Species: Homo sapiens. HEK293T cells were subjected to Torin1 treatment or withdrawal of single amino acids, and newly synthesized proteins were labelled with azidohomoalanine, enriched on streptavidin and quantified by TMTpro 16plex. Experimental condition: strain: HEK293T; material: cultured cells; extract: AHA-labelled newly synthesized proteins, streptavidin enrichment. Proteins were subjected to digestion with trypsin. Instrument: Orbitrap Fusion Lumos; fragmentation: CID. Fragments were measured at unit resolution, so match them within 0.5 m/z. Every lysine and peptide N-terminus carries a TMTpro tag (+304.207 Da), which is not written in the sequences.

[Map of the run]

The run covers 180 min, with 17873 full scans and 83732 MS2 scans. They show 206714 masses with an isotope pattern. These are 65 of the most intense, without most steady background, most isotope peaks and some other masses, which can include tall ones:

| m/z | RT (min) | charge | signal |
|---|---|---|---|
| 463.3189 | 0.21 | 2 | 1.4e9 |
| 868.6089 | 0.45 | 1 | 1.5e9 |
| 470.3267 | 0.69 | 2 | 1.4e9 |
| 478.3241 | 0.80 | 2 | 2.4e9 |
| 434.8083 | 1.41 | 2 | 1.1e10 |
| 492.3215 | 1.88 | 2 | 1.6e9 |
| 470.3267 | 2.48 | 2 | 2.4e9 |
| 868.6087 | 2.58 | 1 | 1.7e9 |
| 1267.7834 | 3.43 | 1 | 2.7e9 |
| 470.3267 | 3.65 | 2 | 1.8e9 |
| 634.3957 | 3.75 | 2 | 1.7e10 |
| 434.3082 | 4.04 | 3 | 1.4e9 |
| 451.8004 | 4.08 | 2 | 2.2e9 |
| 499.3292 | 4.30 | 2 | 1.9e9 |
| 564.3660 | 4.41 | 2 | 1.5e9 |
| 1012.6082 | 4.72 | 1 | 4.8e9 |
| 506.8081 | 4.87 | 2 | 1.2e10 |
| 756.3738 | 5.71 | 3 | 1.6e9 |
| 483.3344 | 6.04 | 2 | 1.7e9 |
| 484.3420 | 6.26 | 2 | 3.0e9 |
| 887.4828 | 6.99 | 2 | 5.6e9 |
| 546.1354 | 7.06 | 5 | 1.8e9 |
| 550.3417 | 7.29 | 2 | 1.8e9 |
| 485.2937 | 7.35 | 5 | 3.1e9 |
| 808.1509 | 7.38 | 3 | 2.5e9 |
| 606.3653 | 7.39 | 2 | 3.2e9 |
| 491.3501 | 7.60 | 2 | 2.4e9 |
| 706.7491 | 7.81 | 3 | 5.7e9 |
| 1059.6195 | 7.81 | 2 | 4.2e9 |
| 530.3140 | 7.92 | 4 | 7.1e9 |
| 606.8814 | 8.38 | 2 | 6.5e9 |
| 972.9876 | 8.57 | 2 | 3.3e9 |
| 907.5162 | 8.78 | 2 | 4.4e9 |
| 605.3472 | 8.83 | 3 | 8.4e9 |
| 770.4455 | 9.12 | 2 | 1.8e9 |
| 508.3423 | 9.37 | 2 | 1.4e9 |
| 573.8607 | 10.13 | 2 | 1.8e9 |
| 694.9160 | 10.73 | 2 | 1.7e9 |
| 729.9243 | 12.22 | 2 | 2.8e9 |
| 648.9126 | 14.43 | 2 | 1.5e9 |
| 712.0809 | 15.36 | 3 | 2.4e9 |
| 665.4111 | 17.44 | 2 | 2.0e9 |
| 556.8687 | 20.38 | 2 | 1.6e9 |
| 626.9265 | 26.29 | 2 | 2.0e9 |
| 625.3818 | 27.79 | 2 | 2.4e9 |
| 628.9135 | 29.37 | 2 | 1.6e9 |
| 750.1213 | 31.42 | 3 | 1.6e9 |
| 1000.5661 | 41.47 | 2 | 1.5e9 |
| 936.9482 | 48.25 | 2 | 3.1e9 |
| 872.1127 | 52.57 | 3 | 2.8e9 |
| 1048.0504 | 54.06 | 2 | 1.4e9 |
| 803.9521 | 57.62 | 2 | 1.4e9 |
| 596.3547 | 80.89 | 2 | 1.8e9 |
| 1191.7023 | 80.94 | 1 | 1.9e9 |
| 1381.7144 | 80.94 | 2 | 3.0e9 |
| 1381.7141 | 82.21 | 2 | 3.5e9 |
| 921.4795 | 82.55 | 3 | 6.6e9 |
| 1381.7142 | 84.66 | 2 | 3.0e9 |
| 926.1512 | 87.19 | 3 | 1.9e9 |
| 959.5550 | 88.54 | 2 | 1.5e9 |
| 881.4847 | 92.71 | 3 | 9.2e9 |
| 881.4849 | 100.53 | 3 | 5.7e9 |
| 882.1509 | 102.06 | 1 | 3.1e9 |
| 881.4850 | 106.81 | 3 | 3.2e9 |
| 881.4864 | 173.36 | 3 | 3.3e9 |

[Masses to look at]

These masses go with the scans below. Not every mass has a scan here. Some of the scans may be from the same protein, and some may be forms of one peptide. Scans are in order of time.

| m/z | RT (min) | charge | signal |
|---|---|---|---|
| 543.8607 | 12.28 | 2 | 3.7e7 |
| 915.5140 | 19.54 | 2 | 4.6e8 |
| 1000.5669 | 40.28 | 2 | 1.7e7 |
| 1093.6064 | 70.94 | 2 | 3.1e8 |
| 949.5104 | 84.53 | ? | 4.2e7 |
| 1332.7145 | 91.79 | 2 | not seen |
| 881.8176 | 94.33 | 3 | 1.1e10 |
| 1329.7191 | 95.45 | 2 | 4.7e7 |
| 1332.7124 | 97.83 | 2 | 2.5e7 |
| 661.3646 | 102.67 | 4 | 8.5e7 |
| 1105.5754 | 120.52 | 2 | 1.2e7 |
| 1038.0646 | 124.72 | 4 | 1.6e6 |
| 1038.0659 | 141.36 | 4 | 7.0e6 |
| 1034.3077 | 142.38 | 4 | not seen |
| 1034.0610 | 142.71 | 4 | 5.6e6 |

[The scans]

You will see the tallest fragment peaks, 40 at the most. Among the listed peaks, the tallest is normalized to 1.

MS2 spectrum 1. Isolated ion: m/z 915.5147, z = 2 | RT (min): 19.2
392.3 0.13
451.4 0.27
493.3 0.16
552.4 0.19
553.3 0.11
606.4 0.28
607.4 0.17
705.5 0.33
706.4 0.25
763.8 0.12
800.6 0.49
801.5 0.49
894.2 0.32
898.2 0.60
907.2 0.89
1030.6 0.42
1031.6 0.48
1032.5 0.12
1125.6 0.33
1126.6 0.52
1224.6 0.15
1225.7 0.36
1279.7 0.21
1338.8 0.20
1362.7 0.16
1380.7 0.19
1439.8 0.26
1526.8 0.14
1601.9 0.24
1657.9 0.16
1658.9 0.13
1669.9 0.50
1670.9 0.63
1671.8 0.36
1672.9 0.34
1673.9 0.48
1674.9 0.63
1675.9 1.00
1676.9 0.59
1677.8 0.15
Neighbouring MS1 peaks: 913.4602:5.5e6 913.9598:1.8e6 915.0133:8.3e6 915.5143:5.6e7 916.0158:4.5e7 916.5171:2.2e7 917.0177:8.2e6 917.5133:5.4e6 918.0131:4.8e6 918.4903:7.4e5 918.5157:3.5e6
Ions assigned: 451.4 is y1 +K; 552.4 is y2 +T; 800.6 is y4 +TF; 1125.6 is y7 +GH[+15.9949]D; 1224.6 is y8 +V; 392.3 is b1 +S; 493.3 is b2 +T; 606.4 is b3 +L; 705.5 is b4 +V; 1030.6 is b7 +GH[+15.9949]D; 1362.7 is b10-NH3
Sequences that fit: {"STLVGH[+15.9949]DTFTK": "70%", "none of these": "30%"}

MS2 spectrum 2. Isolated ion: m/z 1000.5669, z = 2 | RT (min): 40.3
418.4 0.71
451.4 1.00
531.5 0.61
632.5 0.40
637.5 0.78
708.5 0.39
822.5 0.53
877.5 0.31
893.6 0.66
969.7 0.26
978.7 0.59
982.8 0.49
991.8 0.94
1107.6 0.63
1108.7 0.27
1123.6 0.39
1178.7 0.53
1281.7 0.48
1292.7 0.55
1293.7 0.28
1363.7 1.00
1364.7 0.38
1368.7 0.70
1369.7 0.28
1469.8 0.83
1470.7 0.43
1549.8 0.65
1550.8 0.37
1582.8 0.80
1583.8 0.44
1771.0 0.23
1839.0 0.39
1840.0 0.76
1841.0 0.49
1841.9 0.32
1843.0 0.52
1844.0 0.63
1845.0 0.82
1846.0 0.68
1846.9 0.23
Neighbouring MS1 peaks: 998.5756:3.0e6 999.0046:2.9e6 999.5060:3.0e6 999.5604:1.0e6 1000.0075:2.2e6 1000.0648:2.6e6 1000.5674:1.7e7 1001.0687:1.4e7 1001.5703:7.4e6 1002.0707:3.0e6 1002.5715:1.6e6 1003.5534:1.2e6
Ions assigned: 451.4 is y1 +K; 637.5 is y2 +W; 708.5 is y3 +A; 822.5 is y4 +N; 893.6 is y5 +A; 1123.6 is y7 +TE; 1281.7 is y9 +GT; 1368.7 is y10 +S; 1469.8 is y11 +T; 1582.8 is y12 +L; 418.4 is b1 +L; 531.5 is b2 +L; 632.5 is b3 +T; 877.5 is b6 +SGT; 978.7 is b7 +T; 1107.6 is b8 +E; 1178.7 is b9 +A; 1292.7 is b10 +N; 1363.7 is b11 +A; 1549.8 is b12 +W; 991.8 is p-H2O 2+; 1108.7 is b8 isotope; 1293.7 is b10 isotope; 1364.7 is b11 isotope; 1369.7 is y10 isotope; 1470.7 is y11 isotope; 1550.8 is b12 isotope; 1583.8 is y12 isotope
Sequences that fit: {"LLTSGTTEANAWK": "99%"}

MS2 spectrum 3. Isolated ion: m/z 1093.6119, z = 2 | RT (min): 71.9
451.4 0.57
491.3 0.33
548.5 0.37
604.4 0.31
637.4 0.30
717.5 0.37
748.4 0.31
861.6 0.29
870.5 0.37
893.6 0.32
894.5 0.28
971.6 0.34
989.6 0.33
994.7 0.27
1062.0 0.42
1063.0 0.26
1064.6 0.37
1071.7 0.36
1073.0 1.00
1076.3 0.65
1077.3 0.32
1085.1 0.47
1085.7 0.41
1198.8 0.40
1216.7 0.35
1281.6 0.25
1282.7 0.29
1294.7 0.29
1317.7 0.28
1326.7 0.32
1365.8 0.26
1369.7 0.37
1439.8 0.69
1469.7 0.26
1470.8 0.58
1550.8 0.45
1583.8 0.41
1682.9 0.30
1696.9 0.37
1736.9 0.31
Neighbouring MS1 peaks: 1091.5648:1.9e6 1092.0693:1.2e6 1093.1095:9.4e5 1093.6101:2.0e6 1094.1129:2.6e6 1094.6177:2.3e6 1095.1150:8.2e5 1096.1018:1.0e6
Relative to scan 2, this peptide measures about 186.09 Da heavier. Shared peaks include scan 2's y1, y2, y5, y9 and y11. Shifted by that mass: scan 2's b1 to 604.4 (b2 here), b2 to 717.5 (b3 here).
Ions assigned: 451.4 is y1 +K; 637.4 is y2 +W; 893.6 is y5 +ANA; 1281.6 is y9; 1469.7 is y11 +TS; 491.3 is b1 +W; 604.4 is b2 +L; 717.5 is b3 +L; 1085.1 is p-H2O 2+
Sequences that fit: {"WLLTSGTTEANAWK": "99%"}

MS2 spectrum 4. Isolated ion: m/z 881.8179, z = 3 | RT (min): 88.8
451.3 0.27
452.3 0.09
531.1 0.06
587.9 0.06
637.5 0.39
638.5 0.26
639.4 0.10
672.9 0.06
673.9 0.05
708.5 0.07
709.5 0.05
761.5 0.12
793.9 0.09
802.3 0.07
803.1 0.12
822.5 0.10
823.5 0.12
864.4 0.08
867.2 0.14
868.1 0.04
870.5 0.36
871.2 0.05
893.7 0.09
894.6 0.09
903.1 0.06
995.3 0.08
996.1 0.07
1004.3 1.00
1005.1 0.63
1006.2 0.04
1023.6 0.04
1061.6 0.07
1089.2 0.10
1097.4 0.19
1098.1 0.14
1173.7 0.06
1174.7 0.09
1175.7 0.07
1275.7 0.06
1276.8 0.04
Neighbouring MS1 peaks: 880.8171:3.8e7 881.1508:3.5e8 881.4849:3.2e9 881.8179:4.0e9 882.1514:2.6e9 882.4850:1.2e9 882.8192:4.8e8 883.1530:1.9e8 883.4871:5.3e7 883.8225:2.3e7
Ions assigned: 451.3 is y1 +K; 637.5 is y2 +W; 708.5 is y3 +A; 822.5 is y4 +N; 893.7 is y5 +A; 1061.6 is b6; 1174.7 is b7 +L; 587.9 is b7 2+; 1275.7 is b8 +T; 1004.3 is b16 2+; 1097.4 is b17 2+ +W; 672.9 is b9-H2O 2+; 867.2 is b13-H2O 2+; 995.3 is b16-H2O 2+; 452.3 is y1 isotope; 1175.7 is b7 isotope; 1276.8 is b8 isotope
Sequences that fit: {"IN[+0.9840]TQWLLTSGTTEANAWK": "45%", "INTQ[+0.9840]WLLTSGTTEANAWK": "40%", "none of these": "15%"}

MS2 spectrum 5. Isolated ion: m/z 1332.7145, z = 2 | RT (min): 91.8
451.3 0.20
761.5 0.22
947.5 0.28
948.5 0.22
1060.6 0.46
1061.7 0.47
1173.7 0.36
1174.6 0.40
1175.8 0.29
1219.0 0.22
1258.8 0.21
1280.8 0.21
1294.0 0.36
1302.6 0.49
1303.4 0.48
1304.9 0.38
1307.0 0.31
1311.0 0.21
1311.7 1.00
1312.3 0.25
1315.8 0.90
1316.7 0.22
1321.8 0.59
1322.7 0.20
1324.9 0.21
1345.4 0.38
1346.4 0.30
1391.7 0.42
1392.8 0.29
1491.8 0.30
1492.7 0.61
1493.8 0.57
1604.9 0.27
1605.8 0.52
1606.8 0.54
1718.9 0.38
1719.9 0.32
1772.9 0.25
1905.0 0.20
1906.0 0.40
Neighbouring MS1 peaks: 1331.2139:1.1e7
Ions assigned: 451.3 is y1 +K; 1491.8 is y11; 1604.9 is y12 +L; 761.5 is b4; 947.5 is b5 +W; 1060.6 is b6 +L; 1173.7 is b7 +L
Sequences that fit: {"INTQWLLTSGTTEANAWK + a sodium ion in place of a proton (+21.982 Da) (site open)": "40%", "none of these": "60%"}

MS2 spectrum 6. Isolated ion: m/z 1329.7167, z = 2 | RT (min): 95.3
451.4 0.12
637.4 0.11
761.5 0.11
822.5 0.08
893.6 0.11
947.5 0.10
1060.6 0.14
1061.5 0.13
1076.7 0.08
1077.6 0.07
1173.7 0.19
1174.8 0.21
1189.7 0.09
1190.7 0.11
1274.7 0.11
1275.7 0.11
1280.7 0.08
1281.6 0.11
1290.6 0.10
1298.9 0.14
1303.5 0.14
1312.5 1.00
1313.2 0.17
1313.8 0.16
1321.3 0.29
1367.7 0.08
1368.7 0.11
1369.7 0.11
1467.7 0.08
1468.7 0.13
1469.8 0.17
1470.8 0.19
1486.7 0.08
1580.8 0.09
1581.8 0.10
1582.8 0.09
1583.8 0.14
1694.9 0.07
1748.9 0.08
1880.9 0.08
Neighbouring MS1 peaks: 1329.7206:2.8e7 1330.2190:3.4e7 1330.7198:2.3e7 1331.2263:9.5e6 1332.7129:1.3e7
Ions assigned: 451.4 is y1 +K; 637.4 is y2 +W; 822.5 is y4 +NA; 893.6 is y5 +A; 1281.6 is y9; 1368.7 is y10 +S; 1469.8 is y11 +T; 761.5 is b4; 1076.7 is b6 +W[+15.9949]L; 1189.7 is b7 +L; 1880.9 is y14-NH3; 1748.9 is b13-NH3; 1369.7 is y10 isotope; 1470.8 is y11 isotope
Sequences that fit: {"INTQW[+15.9949]LLTSGTTEANAWK": "45%", "none of these": "55%"}

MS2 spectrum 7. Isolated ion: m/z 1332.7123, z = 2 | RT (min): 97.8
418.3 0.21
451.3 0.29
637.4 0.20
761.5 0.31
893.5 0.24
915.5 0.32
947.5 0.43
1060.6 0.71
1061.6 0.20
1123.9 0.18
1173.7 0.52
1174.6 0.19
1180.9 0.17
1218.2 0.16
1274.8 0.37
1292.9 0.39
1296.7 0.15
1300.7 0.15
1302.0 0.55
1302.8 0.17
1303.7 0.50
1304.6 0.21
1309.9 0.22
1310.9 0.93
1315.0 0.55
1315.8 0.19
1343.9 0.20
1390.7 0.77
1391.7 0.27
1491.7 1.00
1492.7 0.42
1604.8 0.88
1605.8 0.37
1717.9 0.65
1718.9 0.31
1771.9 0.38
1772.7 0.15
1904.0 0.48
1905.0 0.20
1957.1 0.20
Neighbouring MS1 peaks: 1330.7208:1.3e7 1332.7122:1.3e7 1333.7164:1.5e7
Against scan 3, the neutral mass is about 478.20 Da heavier. Recurring here: scan 3's y1, y2 and y5.
Ions assigned: 451.3 is y1 +K; 637.4 is y2 +W; 893.5 is y5 +ANA; 1303.7 is y9; 1390.7 is y10 +S; 1491.7 is y11 +T; 1604.8 is y12 +L; 1717.9 is y13 +L; 1904.0 is y14 +W; 1123.9 is y17 2+ +NTQ; 418.3 is b1 +I; 761.5 is b4 +NTQ; 947.5 is b5 +W; 1060.6 is b6 +L; 1173.7 is b7 +L; 1274.8 is b8 +T; 1771.9 is b13; 1957.1 is b15 +AN; 1061.6 is b6 isotope; 1174.6 is b7 isotope; 1304.6 is y9 isotope; 1391.7 is y10 isotope; 1492.7 is y11 isotope; 1605.8 is y12 isotope; 1718.9 is y13 isotope; 1772.7 is b13 isotope; 1905.0 is y14 isotope
Sequences that fit: {"INTQWLLTSGTTEANAWK with a sodium ion in place of a proton (+21.982 Da); the site is not settled": "90%"}

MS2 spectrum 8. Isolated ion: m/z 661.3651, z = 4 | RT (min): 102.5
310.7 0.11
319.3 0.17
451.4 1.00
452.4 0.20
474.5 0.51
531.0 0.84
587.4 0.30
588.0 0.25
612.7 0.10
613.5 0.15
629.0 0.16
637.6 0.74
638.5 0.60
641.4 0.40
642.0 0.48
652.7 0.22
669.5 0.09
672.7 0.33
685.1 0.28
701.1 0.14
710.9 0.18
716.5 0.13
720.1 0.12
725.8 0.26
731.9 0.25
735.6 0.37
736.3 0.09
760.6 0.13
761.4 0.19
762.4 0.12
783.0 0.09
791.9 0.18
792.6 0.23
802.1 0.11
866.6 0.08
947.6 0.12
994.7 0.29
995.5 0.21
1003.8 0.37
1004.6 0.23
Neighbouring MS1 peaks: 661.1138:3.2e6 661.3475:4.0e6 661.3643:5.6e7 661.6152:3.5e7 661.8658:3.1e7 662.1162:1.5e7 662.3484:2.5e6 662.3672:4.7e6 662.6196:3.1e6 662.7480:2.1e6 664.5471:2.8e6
Against scan 7, this peptide measures about 21.98 Da lighter. The peaks in common include that scan's b4, b5, y1 and y2.
Ions assigned: 451.4 is y1 +K; 637.6 is y2 +W; 319.3 is y2 2+; 641.4 is y9 2+; 685.1 is y10 2+ +S; 735.6 is y11 2+ +T; 791.9 is y12 2+ +L; 761.4 is b4; 947.6 is b5 +W; 474.5 is b5 2+; 531.0 is b6 2+ +L; 760.6 is b11 2+; 1003.8 is b16 2+; 672.7 is b9-H2O 2+; 701.1 is b10-H2O 2+; 802.1 is b12-H2O 2+; 866.6 is b13-H2O 2+; 994.7 is b16-H2O 2+; 452.4 is y1 isotope; 762.4 is b4 isotope
Sequences that fit: {"INTQWLLTSGTTEANAWK": "99%"}

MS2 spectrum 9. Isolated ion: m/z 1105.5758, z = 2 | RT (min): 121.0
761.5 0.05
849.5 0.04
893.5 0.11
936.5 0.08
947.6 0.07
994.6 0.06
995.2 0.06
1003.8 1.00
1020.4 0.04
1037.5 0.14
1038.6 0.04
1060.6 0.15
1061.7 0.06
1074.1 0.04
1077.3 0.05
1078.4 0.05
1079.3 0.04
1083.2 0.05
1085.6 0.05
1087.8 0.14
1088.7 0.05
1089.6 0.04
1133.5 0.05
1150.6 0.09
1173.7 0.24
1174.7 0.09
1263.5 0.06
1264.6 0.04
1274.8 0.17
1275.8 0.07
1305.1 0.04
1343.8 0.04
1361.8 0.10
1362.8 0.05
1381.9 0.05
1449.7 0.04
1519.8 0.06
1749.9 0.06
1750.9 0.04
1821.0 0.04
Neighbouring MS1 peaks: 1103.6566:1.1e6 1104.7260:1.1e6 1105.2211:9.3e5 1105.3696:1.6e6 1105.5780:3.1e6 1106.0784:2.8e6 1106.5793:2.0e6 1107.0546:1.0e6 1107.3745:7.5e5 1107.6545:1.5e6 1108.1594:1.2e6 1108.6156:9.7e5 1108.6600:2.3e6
Against scan 7, this peptide measures about 454.27 Da lighter. Shared peaks include that scan's b4, b5, b6, b7 and b8. Shifted by that mass: scan 7's y9 to 849.5 (y8 here), y10 to 936.5 (y9 here), y11 to 1037.5 (y10 here), y12 to 1150.6 (y11 here), y13 to 1263.5 (y12 here).
Ions assigned: 849.5 is y8; 936.5 is y9 +S; 1037.5 is y10 +T; 1150.6 is y11 +L; 1263.5 is y12 +L; 1449.7 is y13 +W; 761.5 is b4; 947.6 is b5 +W; 1060.6 is b6 +L; 1173.7 is b7 +L; 1274.8 is b8 +T; 1361.8 is b9 +S; 1519.8 is b11 +GT; 1749.9 is b13 +TE; 1821.0 is b14 +A; 1020.4 is y10-NH3; 1133.5 is y11-NH3; 1343.8 is b9-H2O; 1038.6 is y10 isotope; 1061.7 is b6 isotope; 1174.7 is b7 isotope; 1264.6 is y12 isotope; 1275.8 is b8 isotope; 1362.8 is b9 isotope; 1750.9 is b13 isotope
Sequences that fit: {"INTQWLLTSGTTEANAW": "99%"}

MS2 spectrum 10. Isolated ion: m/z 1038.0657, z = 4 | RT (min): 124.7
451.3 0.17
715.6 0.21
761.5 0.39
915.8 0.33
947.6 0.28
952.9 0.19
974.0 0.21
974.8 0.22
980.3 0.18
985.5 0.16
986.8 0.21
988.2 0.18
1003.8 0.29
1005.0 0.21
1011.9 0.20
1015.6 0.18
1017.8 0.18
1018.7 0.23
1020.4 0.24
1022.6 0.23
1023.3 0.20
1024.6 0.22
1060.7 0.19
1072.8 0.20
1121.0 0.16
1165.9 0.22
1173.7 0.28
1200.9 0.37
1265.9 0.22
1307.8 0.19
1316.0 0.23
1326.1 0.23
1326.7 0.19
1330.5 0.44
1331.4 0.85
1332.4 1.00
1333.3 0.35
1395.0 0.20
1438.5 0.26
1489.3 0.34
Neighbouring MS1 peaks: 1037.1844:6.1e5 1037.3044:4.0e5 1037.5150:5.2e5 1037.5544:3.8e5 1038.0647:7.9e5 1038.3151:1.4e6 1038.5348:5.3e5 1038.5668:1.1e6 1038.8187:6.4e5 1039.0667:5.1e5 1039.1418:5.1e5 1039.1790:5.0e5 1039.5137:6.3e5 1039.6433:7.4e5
Ions assigned: 451.3 is y1 +K; 915.8 is y5; 1072.8 is y13 2+; 1200.9 is y16 2+ +ANA; 1316.0 is y18 2+ +TE; 1395.0 is y20 2+ +GT; 1438.5 is y21 2+ +S; 1489.3 is y22 2+ +T; 761.5 is b4; 947.6 is b5 +W; 1060.7 is b6 +L; 1173.7 is b7 +L; 1003.8 is b16 2+
Sequences that fit: {"INTQWLLTSGTTEANAWKSTLVGH[+15.9949]DTFTK": "20%", "INTQWLLTSGTTEANAW[+15.9949]KSTLVGHDTFTK": "10%", "none of these": "70%"}

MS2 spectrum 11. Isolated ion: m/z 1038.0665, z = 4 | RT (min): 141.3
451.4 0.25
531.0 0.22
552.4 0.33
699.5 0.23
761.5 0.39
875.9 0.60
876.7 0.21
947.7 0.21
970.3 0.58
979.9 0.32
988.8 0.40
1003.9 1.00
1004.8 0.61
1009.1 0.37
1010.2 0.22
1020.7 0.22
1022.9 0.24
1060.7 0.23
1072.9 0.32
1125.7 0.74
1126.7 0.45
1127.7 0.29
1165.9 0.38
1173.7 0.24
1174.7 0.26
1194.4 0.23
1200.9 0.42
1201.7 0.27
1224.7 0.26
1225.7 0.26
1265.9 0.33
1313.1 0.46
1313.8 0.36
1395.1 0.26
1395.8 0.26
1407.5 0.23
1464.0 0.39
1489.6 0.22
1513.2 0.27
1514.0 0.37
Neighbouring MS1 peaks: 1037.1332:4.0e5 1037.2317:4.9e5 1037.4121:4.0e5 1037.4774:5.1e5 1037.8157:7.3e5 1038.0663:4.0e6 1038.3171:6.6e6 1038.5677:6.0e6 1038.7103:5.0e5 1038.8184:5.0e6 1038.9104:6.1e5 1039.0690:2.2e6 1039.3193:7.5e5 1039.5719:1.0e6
Against scan 8, the neutral mass is about 1506.81 Da heavier. Recurring here: that scan's b4, b5, b6 2+, b16 2+ and y1. Shifted by that mass, divided by the ion's charge: that scan's y2 2+ to 1072.9 (y13 2+ here), y9 2+ to 1395.1 (y20 2+ here).
Ions assigned: 451.4 is y1 +K; 552.4 is y2 +T; 699.5 is y3 +F; 1125.7 is y7; 1224.7 is y8 +V; 979.9 is y12 2+; 1072.9 is y13 2+ +W; 1200.9 is y16 2+ +ANA; 1395.1 is y20 2+; 761.5 is b4; 947.7 is b5 +W; 1060.7 is b6 +L; 531.0 is b6 2+; 1173.7 is b7 +L; 1003.9 is b16 2+; 1313.1 is b18 2+ +WK; 1513.2 is b22 2+; 1126.7 is y7 isotope
Sequences that fit: {"INTQWLLTSGTTEANAWKSTLVGH[+15.9949]DTFTK": "70%", "none of these": "30%"}

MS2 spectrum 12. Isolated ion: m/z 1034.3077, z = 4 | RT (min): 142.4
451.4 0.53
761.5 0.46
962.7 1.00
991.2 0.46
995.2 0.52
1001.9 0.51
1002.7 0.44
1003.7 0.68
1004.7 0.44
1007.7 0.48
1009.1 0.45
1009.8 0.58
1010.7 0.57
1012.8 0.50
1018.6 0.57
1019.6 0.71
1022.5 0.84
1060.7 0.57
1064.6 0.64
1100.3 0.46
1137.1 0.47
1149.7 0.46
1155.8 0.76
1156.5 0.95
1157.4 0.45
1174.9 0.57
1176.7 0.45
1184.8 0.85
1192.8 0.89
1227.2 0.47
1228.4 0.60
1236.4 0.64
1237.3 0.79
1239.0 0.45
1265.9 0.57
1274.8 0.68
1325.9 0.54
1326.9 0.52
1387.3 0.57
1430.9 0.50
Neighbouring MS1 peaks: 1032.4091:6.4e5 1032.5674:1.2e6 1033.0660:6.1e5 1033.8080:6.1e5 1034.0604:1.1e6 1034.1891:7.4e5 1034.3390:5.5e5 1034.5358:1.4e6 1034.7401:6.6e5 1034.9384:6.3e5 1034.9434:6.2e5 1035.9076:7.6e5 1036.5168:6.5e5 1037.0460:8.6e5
Ions assigned: 451.4 is y1 +K; 1100.3 is y14 2+; 1387.3 is y20 2+; 1430.9 is y21 2+ +S; 761.5 is b4; 1060.7 is b6 +WL; 1274.8 is b8 +LT; 995.2 is b16-H2O 2+
Sequences that fit: {"INTQWLLTSGTTEAN[+0.9840]AWKSTLVGHDTFTK": "40%", "INTQWLLTSGTTEANAWKSTLVGHDTFTK isolated at M+1": "10%", "none of these": "50%"}

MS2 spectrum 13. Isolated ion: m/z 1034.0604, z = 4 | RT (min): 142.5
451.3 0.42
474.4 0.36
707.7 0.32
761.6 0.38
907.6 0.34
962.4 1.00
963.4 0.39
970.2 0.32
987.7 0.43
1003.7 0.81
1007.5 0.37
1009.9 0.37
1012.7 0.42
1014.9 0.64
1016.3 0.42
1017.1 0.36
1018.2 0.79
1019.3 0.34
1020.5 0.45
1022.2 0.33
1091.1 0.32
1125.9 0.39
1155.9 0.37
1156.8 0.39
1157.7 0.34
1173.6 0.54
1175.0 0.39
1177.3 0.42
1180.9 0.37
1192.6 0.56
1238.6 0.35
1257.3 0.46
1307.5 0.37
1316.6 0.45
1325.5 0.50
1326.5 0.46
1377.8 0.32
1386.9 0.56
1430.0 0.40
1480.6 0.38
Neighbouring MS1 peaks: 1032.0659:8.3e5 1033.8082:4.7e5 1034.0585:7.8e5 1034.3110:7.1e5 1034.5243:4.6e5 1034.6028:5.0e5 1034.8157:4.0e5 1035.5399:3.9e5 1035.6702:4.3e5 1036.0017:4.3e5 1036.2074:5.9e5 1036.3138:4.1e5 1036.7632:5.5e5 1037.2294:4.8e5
Compared with scan 8, the neutral mass is about 1490.78 Da heavier. The peaks in common include scan 8's b4, b16 2+ and y1. Moved by the same mass, divided by the ion's charge: that scan's y9 2+ to 1386.9 (y20 2+ here).
Ions assigned: 451.3 is y1 +K; 1192.6 is y16 2+; 1257.3 is y17 2+ +E; 1386.9 is y20 2+ +GTT; 987.7 is y22 3+ +TS; 761.6 is b4; 1173.6 is b7 +WLL; 1003.7 is b16 2+
Sequences that fit: {"INTQWLLTSGTTEANAWKSTLVGHDTFTK": "90%"}

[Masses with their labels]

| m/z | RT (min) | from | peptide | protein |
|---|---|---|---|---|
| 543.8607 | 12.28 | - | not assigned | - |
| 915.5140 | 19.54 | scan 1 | STLVGH[+15.9949]DTFTK (uncertain) | Streptavidin (P22629) of Streptomyces avidinii, a contaminant, if the peptide is right |
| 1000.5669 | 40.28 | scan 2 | LLTSGTTEANAWK | Streptavidin (P22629) of Streptomyces avidinii, a contaminant |
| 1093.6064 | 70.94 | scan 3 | WLLTSGTTEANAWK | Streptavidin (P22629) of Streptomyces avidinii, a contaminant |
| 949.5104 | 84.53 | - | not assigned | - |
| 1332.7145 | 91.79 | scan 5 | INTQWLLTSGTTEANAWK with a sodium ion in place of a proton (+21.982 Da); the site is not settled (only a guess) | Streptavidin (P22629) of Streptomyces avidinii, a contaminant, if the peptide is right |
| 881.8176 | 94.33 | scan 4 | IN[+0.9840]TQWLLTSGTTEANAWK (site uncertain) | Streptavidin (P22629) of Streptomyces avidinii, a contaminant |
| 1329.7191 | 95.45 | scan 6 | INTQW[+15.9949]LLTSGTTEANAWK (only a guess) | Streptavidin (P22629) of Streptomyces avidinii, a contaminant, if the peptide is right |
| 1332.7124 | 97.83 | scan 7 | INTQWLLTSGTTEANAWK with a sodium ion in place of a proton (+21.982 Da) (unlocalised) | Streptavidin (P22629) of Streptomyces avidinii, a contaminant |
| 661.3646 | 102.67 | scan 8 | INTQWLLTSGTTEANAWK | Streptavidin (P22629) of Streptomyces avidinii, a contaminant |
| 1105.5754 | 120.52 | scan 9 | INTQWLLTSGTTEANAW | Streptavidin (P22629) of Streptomyces avidinii, a contaminant |
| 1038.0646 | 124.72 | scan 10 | INTQWLLTSGTTEANAWKSTLVGH[+15.9949]DTFTK (only a guess) | Streptavidin (P22629) of Streptomyces avidinii, a contaminant, if the peptide is right |
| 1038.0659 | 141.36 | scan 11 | INTQWLLTSGTTEANAWKSTLVGH[+15.9949]DTFTK (uncertain) | Streptavidin (P22629) of Streptomyces avidinii, a contaminant, if the peptide is right |
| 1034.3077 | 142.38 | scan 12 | INTQWLLTSGTTEAN[+0.9840]AWKSTLVGHDTFTK (only a guess) | Streptavidin (P22629) of Streptomyces avidinii, a contaminant, if the peptide is right |
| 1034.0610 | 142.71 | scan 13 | INTQWLLTSGTTEANAWKSTLVGHDTFTK | Streptavidin (P22629) of Streptomyces avidinii, a contaminant |

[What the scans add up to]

- Scans 2, 3, 4, 7, 8, 9 and 13: 5 peptides of Streptavidin (P22629, Streptomyces avidinii), a common contaminant. These scans cover residues 128-156 of its 183 residues. Scans 1, 5, 6, 10, 11 and 12 may belong here too.